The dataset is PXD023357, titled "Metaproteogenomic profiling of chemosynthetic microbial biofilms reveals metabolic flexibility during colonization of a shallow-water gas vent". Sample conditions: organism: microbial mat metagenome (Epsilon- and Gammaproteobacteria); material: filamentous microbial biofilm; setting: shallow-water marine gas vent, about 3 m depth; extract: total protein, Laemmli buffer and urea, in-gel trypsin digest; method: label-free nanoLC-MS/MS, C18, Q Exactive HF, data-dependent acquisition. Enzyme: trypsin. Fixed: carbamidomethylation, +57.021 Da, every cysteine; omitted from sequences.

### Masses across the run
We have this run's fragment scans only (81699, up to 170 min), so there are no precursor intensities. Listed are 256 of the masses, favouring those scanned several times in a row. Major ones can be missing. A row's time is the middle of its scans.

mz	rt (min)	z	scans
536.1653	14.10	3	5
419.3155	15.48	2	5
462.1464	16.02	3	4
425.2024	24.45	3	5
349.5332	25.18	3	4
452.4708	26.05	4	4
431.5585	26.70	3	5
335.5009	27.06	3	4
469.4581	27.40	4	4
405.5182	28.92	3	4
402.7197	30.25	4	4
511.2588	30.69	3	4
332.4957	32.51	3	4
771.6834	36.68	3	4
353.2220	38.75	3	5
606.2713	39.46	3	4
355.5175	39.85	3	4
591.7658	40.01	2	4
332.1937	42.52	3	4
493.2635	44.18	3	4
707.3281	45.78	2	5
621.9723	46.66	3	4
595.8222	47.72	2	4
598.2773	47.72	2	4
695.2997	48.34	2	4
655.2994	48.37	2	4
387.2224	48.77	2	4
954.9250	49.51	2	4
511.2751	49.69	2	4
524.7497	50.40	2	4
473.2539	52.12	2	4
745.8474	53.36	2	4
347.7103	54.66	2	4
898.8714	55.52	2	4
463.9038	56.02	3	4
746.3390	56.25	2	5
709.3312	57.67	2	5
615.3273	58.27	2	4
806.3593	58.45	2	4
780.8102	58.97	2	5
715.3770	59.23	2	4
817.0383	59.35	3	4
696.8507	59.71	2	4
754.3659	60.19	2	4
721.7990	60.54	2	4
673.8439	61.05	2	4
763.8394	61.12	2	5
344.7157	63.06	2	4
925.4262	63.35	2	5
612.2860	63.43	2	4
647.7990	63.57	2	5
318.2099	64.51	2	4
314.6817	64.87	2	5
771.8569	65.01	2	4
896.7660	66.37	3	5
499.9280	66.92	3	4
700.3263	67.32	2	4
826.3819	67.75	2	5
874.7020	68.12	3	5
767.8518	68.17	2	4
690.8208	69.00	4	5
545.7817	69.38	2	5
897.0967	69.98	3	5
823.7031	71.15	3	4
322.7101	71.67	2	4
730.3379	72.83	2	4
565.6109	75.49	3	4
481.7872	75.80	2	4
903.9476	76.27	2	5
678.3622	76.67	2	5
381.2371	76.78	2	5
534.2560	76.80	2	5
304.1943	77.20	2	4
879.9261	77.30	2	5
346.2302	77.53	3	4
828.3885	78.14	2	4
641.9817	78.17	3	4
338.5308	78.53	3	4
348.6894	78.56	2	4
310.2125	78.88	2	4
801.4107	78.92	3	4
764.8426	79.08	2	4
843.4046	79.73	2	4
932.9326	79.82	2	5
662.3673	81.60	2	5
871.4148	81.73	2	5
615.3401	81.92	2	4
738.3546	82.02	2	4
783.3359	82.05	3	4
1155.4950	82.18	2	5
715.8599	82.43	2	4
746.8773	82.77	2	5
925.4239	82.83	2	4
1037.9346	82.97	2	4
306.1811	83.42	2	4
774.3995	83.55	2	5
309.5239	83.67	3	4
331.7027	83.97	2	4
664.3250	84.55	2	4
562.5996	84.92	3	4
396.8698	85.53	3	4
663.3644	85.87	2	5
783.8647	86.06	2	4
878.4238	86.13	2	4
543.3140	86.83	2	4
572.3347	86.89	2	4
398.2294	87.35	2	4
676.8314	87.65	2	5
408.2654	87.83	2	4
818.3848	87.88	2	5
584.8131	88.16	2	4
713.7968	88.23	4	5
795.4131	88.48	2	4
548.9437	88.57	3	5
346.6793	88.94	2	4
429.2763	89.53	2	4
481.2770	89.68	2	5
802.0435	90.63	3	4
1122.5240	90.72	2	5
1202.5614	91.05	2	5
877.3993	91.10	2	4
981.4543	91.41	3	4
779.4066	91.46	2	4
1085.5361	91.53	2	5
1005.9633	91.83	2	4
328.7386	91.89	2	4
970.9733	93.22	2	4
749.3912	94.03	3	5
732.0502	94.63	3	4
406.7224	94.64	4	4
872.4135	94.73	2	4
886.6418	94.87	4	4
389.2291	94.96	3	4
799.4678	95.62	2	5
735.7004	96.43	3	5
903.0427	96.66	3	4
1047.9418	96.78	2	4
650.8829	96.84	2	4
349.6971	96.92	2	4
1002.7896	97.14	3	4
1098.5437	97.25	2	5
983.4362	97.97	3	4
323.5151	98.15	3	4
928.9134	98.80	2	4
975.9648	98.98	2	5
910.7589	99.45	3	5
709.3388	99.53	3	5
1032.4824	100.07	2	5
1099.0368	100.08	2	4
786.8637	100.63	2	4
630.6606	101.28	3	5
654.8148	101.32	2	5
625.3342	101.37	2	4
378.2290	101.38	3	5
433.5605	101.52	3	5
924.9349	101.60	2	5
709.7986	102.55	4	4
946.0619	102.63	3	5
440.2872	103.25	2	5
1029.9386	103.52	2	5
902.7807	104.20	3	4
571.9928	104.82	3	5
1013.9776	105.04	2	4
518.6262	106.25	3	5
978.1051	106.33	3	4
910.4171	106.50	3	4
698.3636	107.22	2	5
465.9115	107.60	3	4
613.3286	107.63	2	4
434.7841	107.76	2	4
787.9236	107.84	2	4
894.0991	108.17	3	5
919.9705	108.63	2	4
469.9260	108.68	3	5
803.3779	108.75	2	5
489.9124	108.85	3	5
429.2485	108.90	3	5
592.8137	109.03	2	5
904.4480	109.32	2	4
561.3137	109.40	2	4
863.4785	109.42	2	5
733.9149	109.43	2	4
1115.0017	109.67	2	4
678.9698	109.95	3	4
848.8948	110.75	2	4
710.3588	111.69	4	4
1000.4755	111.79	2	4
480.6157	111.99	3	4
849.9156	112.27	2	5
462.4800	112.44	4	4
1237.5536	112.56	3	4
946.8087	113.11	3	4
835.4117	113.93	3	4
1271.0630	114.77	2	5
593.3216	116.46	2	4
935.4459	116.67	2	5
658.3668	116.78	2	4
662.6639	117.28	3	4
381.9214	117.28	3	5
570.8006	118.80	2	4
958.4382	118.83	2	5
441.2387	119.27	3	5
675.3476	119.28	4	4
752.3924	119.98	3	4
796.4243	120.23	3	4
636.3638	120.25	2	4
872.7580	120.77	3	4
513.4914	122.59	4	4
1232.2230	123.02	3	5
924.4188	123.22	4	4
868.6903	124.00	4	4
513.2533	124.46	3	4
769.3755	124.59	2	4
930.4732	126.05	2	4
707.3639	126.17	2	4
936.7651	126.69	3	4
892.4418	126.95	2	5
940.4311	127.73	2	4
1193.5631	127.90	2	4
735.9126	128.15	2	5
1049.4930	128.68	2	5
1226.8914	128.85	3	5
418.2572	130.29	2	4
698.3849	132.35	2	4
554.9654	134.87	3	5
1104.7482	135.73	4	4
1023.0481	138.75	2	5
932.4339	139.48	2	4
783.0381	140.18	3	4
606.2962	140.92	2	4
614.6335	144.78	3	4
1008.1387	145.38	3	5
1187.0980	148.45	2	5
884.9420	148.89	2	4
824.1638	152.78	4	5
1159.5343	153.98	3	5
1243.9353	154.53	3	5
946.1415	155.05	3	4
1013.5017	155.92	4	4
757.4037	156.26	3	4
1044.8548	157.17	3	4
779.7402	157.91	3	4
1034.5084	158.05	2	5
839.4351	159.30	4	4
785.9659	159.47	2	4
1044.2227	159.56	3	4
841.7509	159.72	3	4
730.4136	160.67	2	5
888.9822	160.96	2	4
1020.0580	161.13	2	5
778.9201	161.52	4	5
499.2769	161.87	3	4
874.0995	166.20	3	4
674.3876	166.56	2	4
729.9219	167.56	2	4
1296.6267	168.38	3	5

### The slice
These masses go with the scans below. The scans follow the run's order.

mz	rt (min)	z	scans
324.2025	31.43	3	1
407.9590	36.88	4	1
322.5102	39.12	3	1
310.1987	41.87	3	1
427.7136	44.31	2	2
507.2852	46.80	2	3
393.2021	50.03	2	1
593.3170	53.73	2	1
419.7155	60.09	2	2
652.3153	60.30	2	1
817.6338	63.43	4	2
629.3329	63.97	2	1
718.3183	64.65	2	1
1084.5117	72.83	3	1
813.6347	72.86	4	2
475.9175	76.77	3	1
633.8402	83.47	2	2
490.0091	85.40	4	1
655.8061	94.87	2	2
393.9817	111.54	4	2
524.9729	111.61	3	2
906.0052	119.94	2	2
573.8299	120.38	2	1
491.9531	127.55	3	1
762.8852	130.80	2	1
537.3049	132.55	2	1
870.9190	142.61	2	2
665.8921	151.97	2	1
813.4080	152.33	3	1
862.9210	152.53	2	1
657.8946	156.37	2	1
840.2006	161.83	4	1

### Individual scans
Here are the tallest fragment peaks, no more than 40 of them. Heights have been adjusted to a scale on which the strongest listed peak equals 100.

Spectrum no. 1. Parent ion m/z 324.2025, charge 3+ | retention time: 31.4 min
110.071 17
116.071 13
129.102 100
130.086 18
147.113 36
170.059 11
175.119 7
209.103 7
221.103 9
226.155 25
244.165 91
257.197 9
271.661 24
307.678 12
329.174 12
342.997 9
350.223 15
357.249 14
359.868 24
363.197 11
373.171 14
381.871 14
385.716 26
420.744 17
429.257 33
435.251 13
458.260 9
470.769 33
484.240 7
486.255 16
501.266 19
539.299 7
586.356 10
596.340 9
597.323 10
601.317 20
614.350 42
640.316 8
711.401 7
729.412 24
Peak labels: y1-18 at 129.102 | y2 at 244.165 | b5 at 614.350 | y1 at 147.113 | y7^2 at 429.257 | y2-18 at 226.155 | y6 at 729.412 | y5 at 601.317 | internal KKED at 501.266 | y1-17 at 130.086 | y7-17^2 at 420.744 | internal KEDI at 486.255 | y3 at 357.249 | internal KED at 373.171 | b5^2 at 307.678 | b5-17 at 597.323 | a5 at 586.356 | internal KK at 257.197 | b5-18 at 596.340 | y6-18 at 711.401
Peptide call: IKKEDIPK (confidence 99%)

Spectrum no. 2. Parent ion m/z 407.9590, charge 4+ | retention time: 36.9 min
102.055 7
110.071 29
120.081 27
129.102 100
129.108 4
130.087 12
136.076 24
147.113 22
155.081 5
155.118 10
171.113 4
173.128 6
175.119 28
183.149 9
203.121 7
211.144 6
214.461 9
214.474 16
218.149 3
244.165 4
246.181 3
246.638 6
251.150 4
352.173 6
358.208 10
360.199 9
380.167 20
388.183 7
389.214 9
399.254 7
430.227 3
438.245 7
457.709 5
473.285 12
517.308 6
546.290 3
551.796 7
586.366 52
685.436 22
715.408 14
Peak labels: H immonium at 110.071 | y1 at 175.119 | F immonium at 120.081 | b5 at 380.167 | y6 at 715.408 | y6^2 at 358.208 | y3 at 389.214 | y10^2 at 551.796 | internal SGKD at 388.183 | a5 at 352.173 | b10^2 at 457.709
Peptide call: HGGGAFSGKDPSK(me)VDR (confidence 25%); alternatively HGGGAFSGKDPSKVD(me)R (confidence 5%); alternatively another sequence or form (confidence 70%)
The fragments leave the site open.

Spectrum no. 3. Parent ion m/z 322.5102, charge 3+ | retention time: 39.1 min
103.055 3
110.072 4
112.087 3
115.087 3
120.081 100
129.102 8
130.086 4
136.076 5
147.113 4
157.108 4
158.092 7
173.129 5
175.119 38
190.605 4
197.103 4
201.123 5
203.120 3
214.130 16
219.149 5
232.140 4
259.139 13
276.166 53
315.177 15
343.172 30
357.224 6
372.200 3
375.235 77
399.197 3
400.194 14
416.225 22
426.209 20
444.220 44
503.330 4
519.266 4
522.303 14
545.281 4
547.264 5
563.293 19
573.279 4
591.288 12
Peak labels: F immonium at 120.081 | y3 at 375.235 | y2 at 276.166 | b4 at 444.220 | y1 at 175.119 | b3 at 343.172 | a4 at 416.225 | b4-18 at 426.209 | a5 at 563.293 | b2 at 214.130 | a3 at 315.177 | y4 at 522.303 | y2-17 at 259.139 | b5 at 591.288 | y1-17 at 158.092 | y3-18 at 357.224 | internal VT at 201.123 | internal VT-28 at 173.129 | y1-18 at 157.108 | b5-18 at 573.279 | b2-17 at 197.103 | R-17 immonium at 112.087
Peptide call: RGETFVTR (confidence 99%)

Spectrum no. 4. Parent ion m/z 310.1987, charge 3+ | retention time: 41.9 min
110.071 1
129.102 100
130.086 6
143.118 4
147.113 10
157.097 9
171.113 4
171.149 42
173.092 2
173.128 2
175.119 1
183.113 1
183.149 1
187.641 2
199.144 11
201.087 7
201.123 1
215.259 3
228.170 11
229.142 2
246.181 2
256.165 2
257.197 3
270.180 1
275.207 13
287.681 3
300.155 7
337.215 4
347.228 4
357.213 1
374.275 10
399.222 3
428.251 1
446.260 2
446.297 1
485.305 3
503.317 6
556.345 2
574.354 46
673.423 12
Peak labels: a2 at 129.102 | y5 at 574.354 | internal VV-28 at 171.149 | y2 at 275.207 | y6 at 673.423 | a3 at 228.170 | internal VV at 199.144 | y3 at 374.275 | y1 at 147.113 | b2 at 157.097 | internal VAE at 300.155 | internal AE at 201.087 | y4 at 503.317 | y1-17 at 130.086 | internal VA-28 at 143.118 | internal VA at 171.113 | y6^2 at 337.215 | y5^2 at 287.681 | y2-18 at 257.197 | internal VVAE at 399.222 | y4-18 at 485.305 | y5-18 at 556.345 | internal AE-28 at 173.092 | b3 at 256.165 | y3^2 at 187.641 | internal AEVK at 428.251 | internal EVK at 357.213 | internal VVA at 270.180
Peptide call: GVVVAEVKK (confidence 99%)

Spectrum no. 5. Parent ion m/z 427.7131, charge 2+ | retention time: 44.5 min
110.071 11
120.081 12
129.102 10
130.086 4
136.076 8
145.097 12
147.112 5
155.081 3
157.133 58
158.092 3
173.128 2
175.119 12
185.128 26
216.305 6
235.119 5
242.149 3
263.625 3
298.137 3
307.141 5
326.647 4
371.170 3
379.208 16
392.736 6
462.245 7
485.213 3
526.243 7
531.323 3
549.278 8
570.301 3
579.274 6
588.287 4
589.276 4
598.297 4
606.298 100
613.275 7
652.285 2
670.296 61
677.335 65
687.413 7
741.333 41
Peak labels: y6-64 at 606.298 | y7-64 at 677.335 | y6 at 670.296 | a2 at 157.133 | y7 at 741.333 | b2 at 185.128 | y3 at 379.208 | F immonium at 120.081 | y1 at 175.119 | y5-64 at 549.278 | y4 at 526.243 | y4-64 at 462.245 | y5 at 613.275 | y5^2 at 307.141 | y6-18^2 at 326.647 | y4^2 at 263.625 | y7^2 at 371.170 | b3 at 242.149 | y5-18^2 at 298.137 | y1-17 at 158.092 | y6-18 at 652.285
Peptide call: LAGSM(ox)GFR (confidence 99%)

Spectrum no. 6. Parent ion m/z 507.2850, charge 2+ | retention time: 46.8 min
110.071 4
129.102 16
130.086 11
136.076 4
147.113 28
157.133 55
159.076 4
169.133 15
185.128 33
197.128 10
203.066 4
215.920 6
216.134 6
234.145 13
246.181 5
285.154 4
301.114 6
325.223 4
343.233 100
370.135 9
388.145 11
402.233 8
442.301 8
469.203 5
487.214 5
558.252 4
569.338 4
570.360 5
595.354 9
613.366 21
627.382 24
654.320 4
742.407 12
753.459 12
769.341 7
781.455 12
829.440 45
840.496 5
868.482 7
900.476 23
Peak labels: no ion series assigned
Peptide call: no confident match

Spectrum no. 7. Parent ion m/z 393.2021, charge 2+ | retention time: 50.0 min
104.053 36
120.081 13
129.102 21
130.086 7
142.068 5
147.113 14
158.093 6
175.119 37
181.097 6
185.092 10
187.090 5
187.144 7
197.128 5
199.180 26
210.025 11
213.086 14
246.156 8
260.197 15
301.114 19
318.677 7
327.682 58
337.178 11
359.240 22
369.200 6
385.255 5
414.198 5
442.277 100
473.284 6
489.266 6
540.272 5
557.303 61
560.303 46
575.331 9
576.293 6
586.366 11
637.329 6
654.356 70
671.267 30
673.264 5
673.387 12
Peak labels: y4 at 442.277 | y6 at 654.356 | y5 at 557.303 | y6^2 at 327.682 | y1 at 175.119 | M immonium at 104.053 | internal PD at 213.086 | internal PD-28 at 185.092 | y6-18^2 at 318.677 | y6-17 at 637.329 | y1-17 at 158.093 | y3 at 385.255 | y5-17 at 540.272
Peptide call: MPDGPLR (confidence 98%)

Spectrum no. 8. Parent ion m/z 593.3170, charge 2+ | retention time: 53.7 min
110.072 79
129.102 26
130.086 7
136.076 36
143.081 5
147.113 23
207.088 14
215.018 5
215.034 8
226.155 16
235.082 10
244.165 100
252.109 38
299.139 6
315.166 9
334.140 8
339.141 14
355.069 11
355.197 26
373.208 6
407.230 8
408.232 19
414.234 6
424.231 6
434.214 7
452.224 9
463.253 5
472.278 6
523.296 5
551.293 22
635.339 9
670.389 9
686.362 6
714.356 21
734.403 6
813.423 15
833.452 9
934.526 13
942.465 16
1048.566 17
Peak labels: y2 at 244.165 | H immonium at 110.072 | b2 at 252.109 | Y immonium at 136.076 | y3-18 at 355.197 | y1-18 at 129.102 | y1 at 147.113 | b5 at 551.293 | b6 at 714.356 | y9 at 1048.566 | y2-18 at 226.155 | b8 at 942.465 | b7 at 813.423 | b3 at 339.141 | y8 at 934.526 | b2-17 at 235.082 | y5 at 635.339 | b4 at 452.224 | internal NSI at 315.166 | y1-17 at 130.086 | b4-18 at 434.214 | y6 at 734.403 | internal NSIV at 414.234 | a4 at 424.231 | y3 at 373.208 | a6 at 686.362 | y4 at 472.278 | internal SIVY at 463.253 | a5 at 523.296
Peptide call: HNSIVYVEPK (confidence 99%)

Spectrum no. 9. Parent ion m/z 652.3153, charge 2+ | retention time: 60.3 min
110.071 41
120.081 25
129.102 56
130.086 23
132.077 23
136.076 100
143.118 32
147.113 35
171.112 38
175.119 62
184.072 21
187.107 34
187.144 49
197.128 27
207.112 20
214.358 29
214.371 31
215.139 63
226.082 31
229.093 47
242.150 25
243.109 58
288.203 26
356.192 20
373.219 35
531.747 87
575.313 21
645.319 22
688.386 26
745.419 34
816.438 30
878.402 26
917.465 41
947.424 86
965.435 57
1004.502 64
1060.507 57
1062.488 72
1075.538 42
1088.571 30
Peak labels: y10 at 1004.502 | y1 at 175.119 | b2 at 229.093 | y11 at 1075.538 | y9 at 917.465 | y7^2 at 373.219 | y7 at 745.419 | y2 at 288.203 | y5 at 575.313
Peptide call: NNASGDGIEASLR (confidence 99%)

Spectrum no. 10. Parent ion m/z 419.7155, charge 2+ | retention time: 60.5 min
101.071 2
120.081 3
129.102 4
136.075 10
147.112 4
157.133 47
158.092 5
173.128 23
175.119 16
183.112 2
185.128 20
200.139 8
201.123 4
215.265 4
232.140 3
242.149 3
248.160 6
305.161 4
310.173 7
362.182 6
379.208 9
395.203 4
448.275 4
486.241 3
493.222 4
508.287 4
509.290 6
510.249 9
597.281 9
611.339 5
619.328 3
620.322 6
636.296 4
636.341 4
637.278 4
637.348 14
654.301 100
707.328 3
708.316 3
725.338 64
Compared with scan 5, the neutral mass is about 16.00 Da lighter. Recurring here: that scan's b2, b3, y1 and y3. Shifted by that mass: that scan's y4 to 510.249, y5 to 597.281, y6 to 654.301, y7 to 725.338.
Peak labels: y6 at 654.301 | y7 at 725.338 | a2 at 157.133 | b2 at 185.128 | y1 at 175.119 | y4 at 510.249 | y3 at 379.208 | y5 at 597.281 | y3-17 at 362.182 | y1-17 at 158.092 | y6-18 at 636.296 | y2-17 at 305.161 | y6-17 at 637.278 | y4-17 at 493.222 | b3 at 242.149 | y7-18 at 707.328 | y7-17 at 708.316 | F immonium at 120.081
Peptide call: LAGSMGFR (confidence 99%)

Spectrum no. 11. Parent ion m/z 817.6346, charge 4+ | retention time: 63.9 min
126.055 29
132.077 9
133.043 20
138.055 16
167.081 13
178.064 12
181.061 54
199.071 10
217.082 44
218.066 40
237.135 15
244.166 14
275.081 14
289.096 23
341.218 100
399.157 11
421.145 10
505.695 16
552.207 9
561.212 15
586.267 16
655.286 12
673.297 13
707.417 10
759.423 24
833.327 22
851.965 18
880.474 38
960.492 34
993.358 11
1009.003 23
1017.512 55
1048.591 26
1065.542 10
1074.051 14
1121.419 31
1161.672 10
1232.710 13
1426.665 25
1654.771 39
Peak labels: y3 at 341.218 | b9 at 1121.419 | b7 at 833.327 | C(cam) immonium at 133.043 | b5 at 586.267 | b2 at 237.135 | b9^2 at 561.212 | internal CGG at 275.081 | y2 at 244.166 | b6 at 673.297 | b6-18 at 655.286 | b8 at 993.358 | b9-18^2 at 552.207
Peptide call: VHM(ox)TTSCCQINCGGQGDIAIN(deam)VQHVKPPK at M+1 (confidence 35%); alternatively VHM(ox)TTSCCQIN(deam)CGGQGDIAINVQHVKPPK at M+1 (confidence 35%); alternatively VHM(ox)TTSCCQINCGGQGDIAINVQ(deam)HVKPPK at M+1 (confidence 10%); alternatively VHM(ox)TTSCCQINCGGQ(deam)GDIAINVQHVKPPK at M+1 (confidence 10%)

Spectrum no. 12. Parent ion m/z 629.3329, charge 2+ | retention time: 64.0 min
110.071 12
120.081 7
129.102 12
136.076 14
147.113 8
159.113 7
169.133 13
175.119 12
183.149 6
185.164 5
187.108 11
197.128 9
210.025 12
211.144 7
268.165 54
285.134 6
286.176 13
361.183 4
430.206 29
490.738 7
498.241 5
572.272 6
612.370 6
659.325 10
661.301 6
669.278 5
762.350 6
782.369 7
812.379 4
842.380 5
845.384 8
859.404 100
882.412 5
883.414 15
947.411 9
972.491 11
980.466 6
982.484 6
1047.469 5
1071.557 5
Peak labels: y7 at 859.404 | b3-18 at 268.165 | y7^2 at 430.206 | Y immonium at 136.076 | b3 at 286.176 | y1 at 175.119 | H immonium at 110.071 | y8 at 972.491 | b2 at 187.108 | internal LP at 211.144 | a2 at 159.113 | y6 at 762.350 | y5 at 661.301 | internal LP-28 at 183.149 | y9 at 1071.557 | y4 at 498.241 | y7-17 at 842.380 | y3 at 361.183
Peptide call: VSVLPTYHGER (confidence 99%)

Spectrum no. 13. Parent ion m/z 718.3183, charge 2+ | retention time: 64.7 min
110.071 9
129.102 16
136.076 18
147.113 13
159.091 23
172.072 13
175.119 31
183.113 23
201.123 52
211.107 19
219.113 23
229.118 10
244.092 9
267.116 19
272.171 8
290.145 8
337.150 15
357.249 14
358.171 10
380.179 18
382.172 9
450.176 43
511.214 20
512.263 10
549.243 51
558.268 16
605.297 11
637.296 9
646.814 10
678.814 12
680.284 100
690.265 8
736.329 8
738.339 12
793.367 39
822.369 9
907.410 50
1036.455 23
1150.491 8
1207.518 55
Peak labels: y5 at 680.284 | y10 at 1207.518 | a2 at 201.123 | y4 at 549.243 | y3 at 450.176 | y6 at 793.367 | y1 at 175.119 | y8 at 1036.455 | b2-18 at 211.107 | internal GN at 172.072 | b7-18 at 738.339 | b2 at 229.118 | b4-18 at 382.172 | internal DQ at 244.092 | y9 at 1150.491 | y2 at 290.145
Peptide call: EVGNDQIMVCDR (confidence 99%)

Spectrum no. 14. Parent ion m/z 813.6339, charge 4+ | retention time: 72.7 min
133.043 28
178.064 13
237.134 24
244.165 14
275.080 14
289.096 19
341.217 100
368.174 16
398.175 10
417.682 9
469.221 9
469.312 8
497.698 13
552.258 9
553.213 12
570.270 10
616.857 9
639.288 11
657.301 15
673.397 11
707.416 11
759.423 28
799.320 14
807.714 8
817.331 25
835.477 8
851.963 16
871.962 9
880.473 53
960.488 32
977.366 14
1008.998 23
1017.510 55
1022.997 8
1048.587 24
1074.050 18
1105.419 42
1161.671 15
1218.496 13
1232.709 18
Peak labels: y3 at 341.217 | b9 at 1105.419 | C(cam) immonium at 133.043 | b7 at 817.331 | b2 at 237.134 | internal CQ at 289.096 | b3 at 368.174 | b6 at 657.301 | b7-18 at 799.320 | b8 at 977.366 | internal NC at 275.080 | y2 at 244.165 | b10 at 1218.496 | b9^2 at 553.213 | b6-18 at 639.288 | b5 at 570.270 | b5-18 at 552.258 | b4 at 469.221 | y4 at 469.312
Peptide call: VHMTTSCCQINCGGQGDIAIN(deam)VQHVKPPK at M+1 (confidence 40%); alternatively VHMTTSCCQIN(deam)CGGQGDIAINVQHVKPPK at M+1 (confidence 20%); alternatively VHMTTSCCQINCGGQGDIAINVQ(deam)HVKPPK at M+1 (confidence 10%); alternatively VHMTTSCCQINCGGQ(deam)GDIAINVQHVKPPK at M+1 (confidence 10%); alternatively another sequence or form (confidence 20%)

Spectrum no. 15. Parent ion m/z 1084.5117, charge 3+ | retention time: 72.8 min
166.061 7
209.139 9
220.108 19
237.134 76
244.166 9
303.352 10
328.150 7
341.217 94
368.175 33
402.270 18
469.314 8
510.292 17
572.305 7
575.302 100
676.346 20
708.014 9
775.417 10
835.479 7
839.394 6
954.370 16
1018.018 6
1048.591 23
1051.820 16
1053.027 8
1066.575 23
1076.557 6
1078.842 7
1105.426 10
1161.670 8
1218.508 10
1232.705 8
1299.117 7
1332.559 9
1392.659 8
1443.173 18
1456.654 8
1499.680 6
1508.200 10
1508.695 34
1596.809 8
Peak labels: y3 at 341.217 | b2 at 237.134 | b3 at 368.175 | b17^2 at 954.370 | b10 at 1218.508 | b9 at 1105.426 | y2 at 244.166 | b11 at 1332.559 | a2 at 209.139 | y4 at 469.314
Peptide call: VHMTTSCCQINCGGQ(deam)GDIAINVQHVKPPK at M+1 (confidence 35%); alternatively VHMTTSCCQINCGGQGDIAIN(deam)VQHVKPPK at M+1 (confidence 25%); alternatively VHMTTSCCQIN(deam)CGGQGDIAINVQHVKPPK at M+1 (confidence 20%); alternatively VHMTTSCCQINCGGQGDIAINVQ(deam)HVKPPK at M+1 (confidence 10%)

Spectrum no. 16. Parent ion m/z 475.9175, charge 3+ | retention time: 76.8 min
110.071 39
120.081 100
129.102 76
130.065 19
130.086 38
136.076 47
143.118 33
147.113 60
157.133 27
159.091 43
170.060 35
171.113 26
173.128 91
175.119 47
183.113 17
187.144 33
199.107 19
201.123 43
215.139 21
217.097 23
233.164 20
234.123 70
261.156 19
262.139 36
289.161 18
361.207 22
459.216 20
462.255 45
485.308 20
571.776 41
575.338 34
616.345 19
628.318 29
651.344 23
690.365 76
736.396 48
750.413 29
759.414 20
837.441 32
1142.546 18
Peak labels: F immonium at 120.081 | y1-18 at 129.102 | y1 at 147.113 | Y immonium at 136.076 | y9^2 at 571.776 | y1-17 at 130.086 | a2 at 143.118 | y10^2 at 628.318 | b2 at 171.113 | y9 at 1142.546
Peptide call: VAIFVDRGEYEK (confidence 90%)

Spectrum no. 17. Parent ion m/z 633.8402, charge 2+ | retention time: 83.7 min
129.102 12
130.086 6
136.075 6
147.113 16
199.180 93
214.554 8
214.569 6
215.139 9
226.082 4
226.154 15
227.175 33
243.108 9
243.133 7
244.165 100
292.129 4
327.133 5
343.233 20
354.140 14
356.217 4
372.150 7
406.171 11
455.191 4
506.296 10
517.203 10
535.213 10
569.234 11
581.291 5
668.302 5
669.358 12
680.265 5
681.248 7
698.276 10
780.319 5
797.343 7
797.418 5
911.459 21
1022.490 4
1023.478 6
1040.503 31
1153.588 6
Peak labels: y2 at 244.165 | a2 at 199.180 | b2 at 227.175 | y8 at 1040.503 | y7 at 911.459 | y3 at 343.233 | y1 at 147.113 | y2-18 at 226.154 | internal ENQ-18 at 354.140 | y1-18 at 129.102 | y5 at 669.358 | internal NQY at 406.171 | internal NQYY at 569.234 | y4 at 506.296 | internal ENQY at 535.213 | internal NQ at 243.108 | internal LE-28 at 215.139 | internal ENQ at 372.150 | internal LE at 243.133 | y9 at 1153.588 | Y immonium at 136.075 | y8-17 at 1023.478 | y1-17 at 130.086 | b5-17 at 581.291 | internal YY at 327.133 | y6 at 797.418 | b3 at 356.217 | internal QYY at 455.191 | internal QY at 292.129 | y8-18 at 1022.490
Peptide call: LLENQYYVPK (confidence 99%)

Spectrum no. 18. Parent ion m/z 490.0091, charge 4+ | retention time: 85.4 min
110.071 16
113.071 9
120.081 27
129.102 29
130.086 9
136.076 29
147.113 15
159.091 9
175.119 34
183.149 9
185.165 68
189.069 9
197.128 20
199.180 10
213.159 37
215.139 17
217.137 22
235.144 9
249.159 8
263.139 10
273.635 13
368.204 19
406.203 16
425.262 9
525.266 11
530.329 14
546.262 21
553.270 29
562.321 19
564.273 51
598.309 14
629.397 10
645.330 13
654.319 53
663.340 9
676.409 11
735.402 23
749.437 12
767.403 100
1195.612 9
Peak labels: b15-18^2 at 767.403 | y6 at 564.273 | y1 at 175.119 | Y immonium at 136.076 | y6-18 at 546.262 | y4 at 406.203 | H immonium at 110.071 | b11^2 at 598.309 | b6-17 at 645.330 | y6-18^2 at 273.635 | y7 at 663.340 | b11 at 1195.612
Peptide call: EKGHPLVYVGDVVGTGSSR (confidence 90%)

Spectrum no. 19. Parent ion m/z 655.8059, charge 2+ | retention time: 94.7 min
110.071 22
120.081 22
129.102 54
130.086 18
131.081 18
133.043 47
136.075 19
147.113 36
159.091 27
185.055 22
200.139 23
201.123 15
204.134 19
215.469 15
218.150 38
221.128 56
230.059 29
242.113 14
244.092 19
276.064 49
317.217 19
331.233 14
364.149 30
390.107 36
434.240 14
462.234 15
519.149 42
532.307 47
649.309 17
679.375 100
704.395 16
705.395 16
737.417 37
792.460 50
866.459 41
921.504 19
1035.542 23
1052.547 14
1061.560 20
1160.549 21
Peak labels: y6 at 679.375 | y1-18 at 129.102 | y7 at 792.460 | b2 at 276.064 | a1 at 133.043 | y5 at 532.307 | b4 at 519.149 | y2 at 218.150 | y1 at 147.113 | b3 at 390.107 | y2-18 at 200.139 | y9 at 1035.542 | F immonium at 120.081 | internal NE at 244.092 | y8 at 921.504 | y1-17 at 130.086 | y2-17 at 201.123 | internal IFSN at 462.234 | y3 at 331.233
Peptide call: CDNEIFSNIAK (confidence 99%)

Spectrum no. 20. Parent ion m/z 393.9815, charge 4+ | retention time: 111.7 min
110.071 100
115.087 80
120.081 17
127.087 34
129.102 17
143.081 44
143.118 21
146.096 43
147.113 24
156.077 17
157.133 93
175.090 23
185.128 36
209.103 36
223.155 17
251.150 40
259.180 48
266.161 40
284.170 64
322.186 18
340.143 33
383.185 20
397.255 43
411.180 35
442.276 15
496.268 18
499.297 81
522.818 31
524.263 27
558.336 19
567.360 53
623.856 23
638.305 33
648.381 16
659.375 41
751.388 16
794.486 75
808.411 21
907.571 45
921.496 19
Peak labels: H immonium at 110.071 | internal AI-28 at 157.133 | a2 at 115.087 | y8 at 794.486 | y2 at 284.170 | y5 at 567.360 | y9 at 907.571 | b2 at 143.081 | y3 at 397.255 | y13^2 at 659.375 | internal HL at 251.150 | y2-18 at 266.161 | internal AH at 209.103 | internal AI at 185.128 | internal AMAH at 411.180 | internal MAH at 340.143 | y10^2 at 522.818 | y1 at 147.113 | y12^2 at 623.856 | y11^2 at 558.336 | internal AHL at 322.186 | internal HL-28 at 223.155 | y1-18 at 129.102
Peptide call: AAIAMAHLGGIGIIHK (confidence 99%)

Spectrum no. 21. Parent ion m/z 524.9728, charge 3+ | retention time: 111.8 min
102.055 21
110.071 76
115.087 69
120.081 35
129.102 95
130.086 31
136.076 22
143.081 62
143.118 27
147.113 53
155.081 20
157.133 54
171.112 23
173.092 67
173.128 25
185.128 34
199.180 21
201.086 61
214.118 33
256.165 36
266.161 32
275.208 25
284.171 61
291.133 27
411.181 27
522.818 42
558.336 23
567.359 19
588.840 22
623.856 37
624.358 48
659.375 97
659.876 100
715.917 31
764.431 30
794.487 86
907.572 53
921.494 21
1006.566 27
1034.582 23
The same neutral mass as scan 20, in a different charge state and at about the same time. The peaks in common include scan 20's y2, y5, y8, y9, y10^2, y11^2, y12^2 and y13^2.
Peak labels: y13^2 13C at 659.876 | y13^2 at 659.375 | y1-18 at 129.102 | y8 at 794.487 | H immonium at 110.071 | a2 at 115.087 | b2 at 143.081 | y2 at 284.171 | internal AI-28 at 157.133 | y1 at 147.113 | y9 at 907.572 | y12^2 13C at 624.358 | y10^2 at 522.818 | y12^2 at 623.856 | b3 at 256.165 | internal AI at 185.128 | y2-18 at 266.161 | y1-17 at 130.086 | y14^2 at 715.917 | internal LG-28 at 143.118 | internal AMAH at 411.181 | y11^2 at 558.336 | internal LG at 171.112 | y5 at 567.359
Peptide call: AAIAMAHLGGIGIIHK (confidence 99%)

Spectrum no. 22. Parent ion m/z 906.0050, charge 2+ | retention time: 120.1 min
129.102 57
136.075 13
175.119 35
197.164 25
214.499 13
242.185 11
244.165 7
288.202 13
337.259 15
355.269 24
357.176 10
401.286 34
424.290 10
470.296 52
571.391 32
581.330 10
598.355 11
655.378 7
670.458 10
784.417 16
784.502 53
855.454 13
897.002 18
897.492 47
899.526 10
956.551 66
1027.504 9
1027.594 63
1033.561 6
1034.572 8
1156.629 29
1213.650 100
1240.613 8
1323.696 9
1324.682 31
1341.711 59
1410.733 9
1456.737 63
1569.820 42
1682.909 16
Peak labels: y12 at 1213.650 | y9 at 956.551 | y10 at 1027.594 | y14 at 1456.737 | y13 at 1341.711 | y7 at 784.502 | b4 at 470.296 | prec-17^2 at 897.492 | y15 at 1569.820 | y1 at 175.119 | y3 at 401.286 | y5 at 571.391 | y13-17 at 1324.682 | y11 at 1156.629 | b3 at 355.269 | prec-18^2 at 897.002 | y16 at 1682.909 | b7 at 784.417 | b3-18 at 337.259 | b8 at 855.454 | y2 at 288.202 | b2 at 242.185 | b5 at 598.355 | y8 at 899.526 | y6 at 670.458 | internal LDQ at 357.176 | b5-17 at 581.330 | y13-18 at 1323.696 | b10 at 1027.504 | b12 at 1240.613 | b6 at 655.378
Peptide call: KLLDQGEAGDNVGILLR (confidence 85%); alternatively KLLDQGEAGDNVGLLLR (confidence 15%)
The I/L forms fit the peaks equally well.

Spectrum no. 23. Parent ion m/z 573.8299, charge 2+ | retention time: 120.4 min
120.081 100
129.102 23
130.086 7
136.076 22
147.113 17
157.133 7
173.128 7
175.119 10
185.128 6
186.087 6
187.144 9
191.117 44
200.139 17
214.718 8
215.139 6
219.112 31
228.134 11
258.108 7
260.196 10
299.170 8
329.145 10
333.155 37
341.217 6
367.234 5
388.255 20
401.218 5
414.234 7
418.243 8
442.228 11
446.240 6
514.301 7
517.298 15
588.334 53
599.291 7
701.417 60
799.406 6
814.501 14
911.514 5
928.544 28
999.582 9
Peak labels: F immonium at 120.081 | y7 at 701.417 | y6 at 588.334 | a2 at 191.117 | b3 at 333.155 | b2 at 219.112 | y9 at 928.544 | y1-18 at 129.102 | y4 at 388.255 | internal NL-28 at 200.139 | y1 at 147.113 | y5 at 517.298 | y8 at 814.501 | internal NL at 228.134 | internal AEGA at 329.145 | y2 at 260.196 | y10 at 999.582 | a4 at 418.243 | internal ANL at 299.170 | y1-17 at 130.086 | internal AEG at 258.108 | internal LA-28 at 157.133 | internal NLL at 341.217 | b4 at 446.240 | internal LA at 185.128 | internal AN at 186.087 | y9-17 at 911.514
Peptide call: FANLLAEGALK (confidence 99%)

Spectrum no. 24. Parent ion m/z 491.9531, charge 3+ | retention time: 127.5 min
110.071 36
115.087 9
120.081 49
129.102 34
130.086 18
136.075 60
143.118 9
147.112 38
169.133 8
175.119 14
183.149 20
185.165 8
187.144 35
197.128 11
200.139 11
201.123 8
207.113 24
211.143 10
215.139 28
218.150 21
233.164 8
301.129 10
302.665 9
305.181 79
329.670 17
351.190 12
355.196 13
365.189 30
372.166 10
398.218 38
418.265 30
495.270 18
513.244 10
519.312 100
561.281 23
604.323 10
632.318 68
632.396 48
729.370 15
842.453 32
Peak labels: y5 at 519.312 | y3 at 305.181 | b5 at 632.318 | Y immonium at 136.075 | F immonium at 120.081 | y6 at 632.396 | y1 at 147.112 | b3 at 398.218 | H immonium at 110.071 | internal IT-28 at 187.144 | y1-18 at 129.102 | b7 at 842.453 | b6^2 at 365.189 | y4 at 418.265 | internal IT at 215.139 | b4 at 561.281 | y2 at 218.150 | internal PL-28 at 183.149 | y1-17 at 130.086 | b6 at 729.370 | y2-18 at 200.139 | internal IT-18 at 197.128 | internal HYA at 372.166 | a5 at 604.323 | internal HY at 301.129 | internal PL at 211.143 | a2 at 233.164 | y2-17 at 201.123
Peptide call: FLHYAPLITISAK (confidence 99%)

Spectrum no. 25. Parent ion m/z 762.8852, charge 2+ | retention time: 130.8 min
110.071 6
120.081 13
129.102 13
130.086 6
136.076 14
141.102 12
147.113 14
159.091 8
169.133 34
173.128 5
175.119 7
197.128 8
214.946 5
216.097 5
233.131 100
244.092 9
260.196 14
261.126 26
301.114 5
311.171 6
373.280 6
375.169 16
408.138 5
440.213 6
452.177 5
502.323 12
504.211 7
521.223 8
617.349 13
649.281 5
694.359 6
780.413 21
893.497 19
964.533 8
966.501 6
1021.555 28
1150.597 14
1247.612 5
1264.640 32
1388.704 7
Peak labels: no ion series assigned
Peptide call: none found

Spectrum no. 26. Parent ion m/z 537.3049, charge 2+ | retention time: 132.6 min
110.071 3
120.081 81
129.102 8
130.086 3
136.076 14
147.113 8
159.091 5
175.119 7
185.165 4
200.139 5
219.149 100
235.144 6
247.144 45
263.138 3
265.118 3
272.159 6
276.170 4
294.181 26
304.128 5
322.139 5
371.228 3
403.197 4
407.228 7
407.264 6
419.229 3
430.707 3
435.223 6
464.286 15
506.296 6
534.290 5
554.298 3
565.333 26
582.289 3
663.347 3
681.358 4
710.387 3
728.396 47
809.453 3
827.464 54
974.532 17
Peak labels: a2 at 219.149 | F immonium at 120.081 | y7 at 827.464 | y6 at 728.396 | b2 at 247.144 | y5 at 565.333 | y2 at 294.181 | y8 at 974.532 | y4 at 464.286 | Y immonium at 136.076 | y1 at 147.113 | y1-18 at 129.102 | y3 at 407.264 | internal TGL at 272.159 | internal VY-28 at 235.144 | internal YTGL at 435.223 | internal YTG at 322.139 | internal YTG-18 at 304.128 | y2-18 at 276.170 | internal YT at 265.118 | y6-18 at 710.387 | internal VY at 263.138 | y1-17 at 130.086 | internal TGLF at 419.229 | y7-18 at 809.453
Peptide call: VFVYTGLFK (confidence 99%)

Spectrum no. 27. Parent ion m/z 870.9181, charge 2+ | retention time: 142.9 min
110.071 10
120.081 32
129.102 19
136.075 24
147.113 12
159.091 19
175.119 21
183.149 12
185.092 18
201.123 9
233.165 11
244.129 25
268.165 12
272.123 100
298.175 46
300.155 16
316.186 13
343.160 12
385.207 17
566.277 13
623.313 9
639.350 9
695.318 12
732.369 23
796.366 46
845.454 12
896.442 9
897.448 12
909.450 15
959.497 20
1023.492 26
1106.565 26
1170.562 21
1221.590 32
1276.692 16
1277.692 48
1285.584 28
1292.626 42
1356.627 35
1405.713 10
Peak labels: b3 at 272.123 | y6 at 796.366 | y11-64 at 1292.626 | y11 at 1356.627 | F immonium at 120.081 | y10-64 at 1221.590 | y10 at 1285.584 | y9-64 at 1106.565 | y8 at 1023.492 | a3 at 244.129 | y6-64 at 732.369 | y9 at 1170.562 | y1 at 175.119 | y8-64 at 959.497 | b4 at 385.207 | internal IAD at 300.155 | y7 at 909.450 | y4 at 566.277 | y7-64 at 845.454 | y5 at 695.318 | y12-64 at 1405.713
Peptide call: DGVIADFNITEMM(ox)IR (confidence 55%); alternatively DGVIADFNITEM(ox)MIR (confidence 40%)
The fragments leave the site open.

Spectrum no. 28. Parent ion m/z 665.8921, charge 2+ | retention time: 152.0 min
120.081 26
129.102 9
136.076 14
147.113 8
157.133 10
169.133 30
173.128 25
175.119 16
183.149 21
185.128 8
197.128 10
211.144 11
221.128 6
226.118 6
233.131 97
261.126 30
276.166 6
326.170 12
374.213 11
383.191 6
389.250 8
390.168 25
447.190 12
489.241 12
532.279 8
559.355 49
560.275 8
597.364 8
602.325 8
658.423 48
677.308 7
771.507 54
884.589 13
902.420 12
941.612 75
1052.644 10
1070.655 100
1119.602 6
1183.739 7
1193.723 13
Peak labels: y10 at 1070.655 | a2 at 233.131 | y9 at 941.612 | y7 at 771.507 | y5 at 559.355 | y6 at 658.423 | b2 at 261.126 | b3 at 390.168 | y1 at 175.119 | y8 at 884.589 | b4 at 447.190 | b3-64 at 326.170 | y10-18 at 1052.644 | b2-64 at 197.128 | y3 at 389.250 | a5 at 532.279 | b5 at 560.275 | y11 at 1183.739 | b4-64 at 383.191 | y2 at 276.166
Peptide call: M(ox)IEGLLVGLLTR (confidence 99%)

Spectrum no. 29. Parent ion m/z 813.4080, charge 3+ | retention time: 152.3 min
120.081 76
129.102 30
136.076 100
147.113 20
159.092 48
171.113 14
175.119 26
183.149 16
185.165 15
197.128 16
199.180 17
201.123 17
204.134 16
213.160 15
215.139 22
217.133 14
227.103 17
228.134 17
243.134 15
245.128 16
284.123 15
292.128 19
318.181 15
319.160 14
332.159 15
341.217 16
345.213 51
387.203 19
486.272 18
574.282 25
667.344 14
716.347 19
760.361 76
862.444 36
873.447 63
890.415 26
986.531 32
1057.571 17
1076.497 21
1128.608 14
Peak labels: no ion series assigned
Peptide call: unassigned

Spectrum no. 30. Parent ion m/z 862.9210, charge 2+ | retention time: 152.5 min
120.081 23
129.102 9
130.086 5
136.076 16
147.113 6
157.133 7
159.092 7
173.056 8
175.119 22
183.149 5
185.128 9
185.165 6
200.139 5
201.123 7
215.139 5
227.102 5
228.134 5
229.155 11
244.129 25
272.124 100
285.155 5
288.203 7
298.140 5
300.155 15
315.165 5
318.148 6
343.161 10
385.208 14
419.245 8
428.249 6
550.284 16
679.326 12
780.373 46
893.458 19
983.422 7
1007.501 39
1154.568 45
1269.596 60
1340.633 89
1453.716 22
Peak labels: b3 at 272.124 | y11 at 1340.633 | y10 at 1269.596 | y6 at 780.373 | y9 at 1154.568 | y8 at 1007.501 | a3 at 244.129 | F immonium at 120.081 | y1 at 175.119 | y12 at 1453.716 | y7 at 893.458 | y4 at 550.284 | internal IAD at 300.155 | b4 at 385.208 | y5 at 679.326 | internal IA at 185.128 | b2 at 173.056 | y3 at 419.245 | internal IA-28 at 157.133 | y2 at 288.203 | internal IT at 215.139 | internal NI-28 at 200.139 | internal NI at 228.134
Peptide call: DGVIADFNITEMMIR (confidence 99%)

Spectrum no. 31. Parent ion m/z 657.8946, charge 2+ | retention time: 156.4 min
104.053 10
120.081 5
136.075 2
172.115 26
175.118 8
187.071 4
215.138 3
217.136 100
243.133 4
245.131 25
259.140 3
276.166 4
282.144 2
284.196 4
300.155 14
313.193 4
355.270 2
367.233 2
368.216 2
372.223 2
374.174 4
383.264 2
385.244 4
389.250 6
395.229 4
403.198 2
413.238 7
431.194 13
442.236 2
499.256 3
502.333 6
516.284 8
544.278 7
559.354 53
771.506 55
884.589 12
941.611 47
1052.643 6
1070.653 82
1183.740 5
Against scan 28, this peptide measures about 16.00 Da lighter. Shared peaks include that scan's y2, y3, y5, y7, y8, y9, y10 and y11. Moved by the same mass: scan 28's b2 to 245.131, b3 to 374.174, b4 to 431.194, b5 to 544.278.
Peak labels: a2 at 217.136 | y10 at 1070.653 | y7 at 771.506 | y5 at 559.354 | y9 at 941.611 | b2 at 245.131 | internal IEG at 300.155 | b4 at 431.194 | y8 at 884.589 | M immonium at 104.053 | a5 at 516.284 | y1 at 175.118 | b5 at 544.278 | internal IEGL at 413.238 | y3 at 389.250 | y10-18 at 1052.643 | y4 at 502.333 | y11 at 1183.740 | internal GLLT at 385.244 | b3 at 374.174 | internal EG at 187.071 | y2 at 276.166 | internal IE at 243.133 | internal GLL at 284.196 | y2-17 at 259.140 | internal LT at 215.138 | a4 at 403.198 | internal GLLV at 383.264 | y3-17 at 372.223 | internal IEG-18 at 282.144
Peptide call: MIEGLLVGLLTR (confidence 99%)

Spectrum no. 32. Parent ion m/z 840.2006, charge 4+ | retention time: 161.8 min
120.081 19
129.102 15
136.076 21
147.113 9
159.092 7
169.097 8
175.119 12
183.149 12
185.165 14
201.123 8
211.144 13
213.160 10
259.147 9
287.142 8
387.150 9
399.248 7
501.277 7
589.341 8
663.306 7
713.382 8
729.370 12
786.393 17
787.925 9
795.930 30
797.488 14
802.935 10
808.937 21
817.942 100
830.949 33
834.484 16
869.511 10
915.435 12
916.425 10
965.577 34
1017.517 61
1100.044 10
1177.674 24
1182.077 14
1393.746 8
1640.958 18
Peak labels: y9 at 965.577 | F immonium at 120.081 | y7 at 797.488 | y1 at 175.119 | b7 at 713.382 | y7^2 at 399.248
Peptide call: KPTGSIEPSIASLFNTTELFQEPAPLLIGER at M+2 (confidence 55%); alternatively another sequence or form (confidence 45%)

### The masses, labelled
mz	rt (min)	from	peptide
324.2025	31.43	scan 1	IKKEDIPK
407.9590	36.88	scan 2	HGGGAFSGKDPSK(me)VDR (only a guess)
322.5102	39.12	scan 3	RGETFVTR
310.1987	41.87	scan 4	GVVVAEVKK
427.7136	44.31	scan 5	LAGSM(ox)GFR
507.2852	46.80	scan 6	unassigned
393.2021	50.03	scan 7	MPDGPLR
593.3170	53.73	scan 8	HNSIVYVEPK
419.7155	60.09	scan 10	LAGSMGFR
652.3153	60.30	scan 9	NNASGDGIEASLR
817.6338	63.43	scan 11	VHM(ox)TTSCCQINCGGQGDIAIN(deam)VQHVKPPK at M+1 (uncertain)
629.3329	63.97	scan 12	VSVLPTYHGER
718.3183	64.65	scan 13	EVGNDQIMVCDR
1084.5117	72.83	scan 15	VHMTTSCCQINCGGQ(deam)GDIAINVQHVKPPK at M+1 (uncertain)
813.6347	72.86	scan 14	VHMTTSCCQINCGGQGDIAIN(deam)VQHVKPPK at M+1 (uncertain)
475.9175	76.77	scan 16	VAIFVDRGEYEK
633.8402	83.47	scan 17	LLENQYYVPK
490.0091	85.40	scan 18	EKGHPLVYVGDVVGTGSSR
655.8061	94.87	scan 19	CDNEIFSNIAK
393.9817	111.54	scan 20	AAIAMAHLGGIGIIHK
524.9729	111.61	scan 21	AAIAMAHLGGIGIIHK
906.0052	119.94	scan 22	KLLDQGEAGDNVGILLR
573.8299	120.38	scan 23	FANLLAEGALK
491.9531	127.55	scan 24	FLHYAPLITISAK
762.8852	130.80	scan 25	unassigned
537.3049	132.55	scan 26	VFVYTGLFK
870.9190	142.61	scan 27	DGVIADFNITEMM(ox)IR (site uncertain)
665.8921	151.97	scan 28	M(ox)IEGLLVGLLTR
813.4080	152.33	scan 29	unassigned
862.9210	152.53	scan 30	DGVIADFNITEMMIR
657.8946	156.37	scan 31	MIEGLLVGLLTR
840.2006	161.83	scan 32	KPTGSIEPSIASLFNTTELFQEPAPLLIGER at M+2 (uncertain)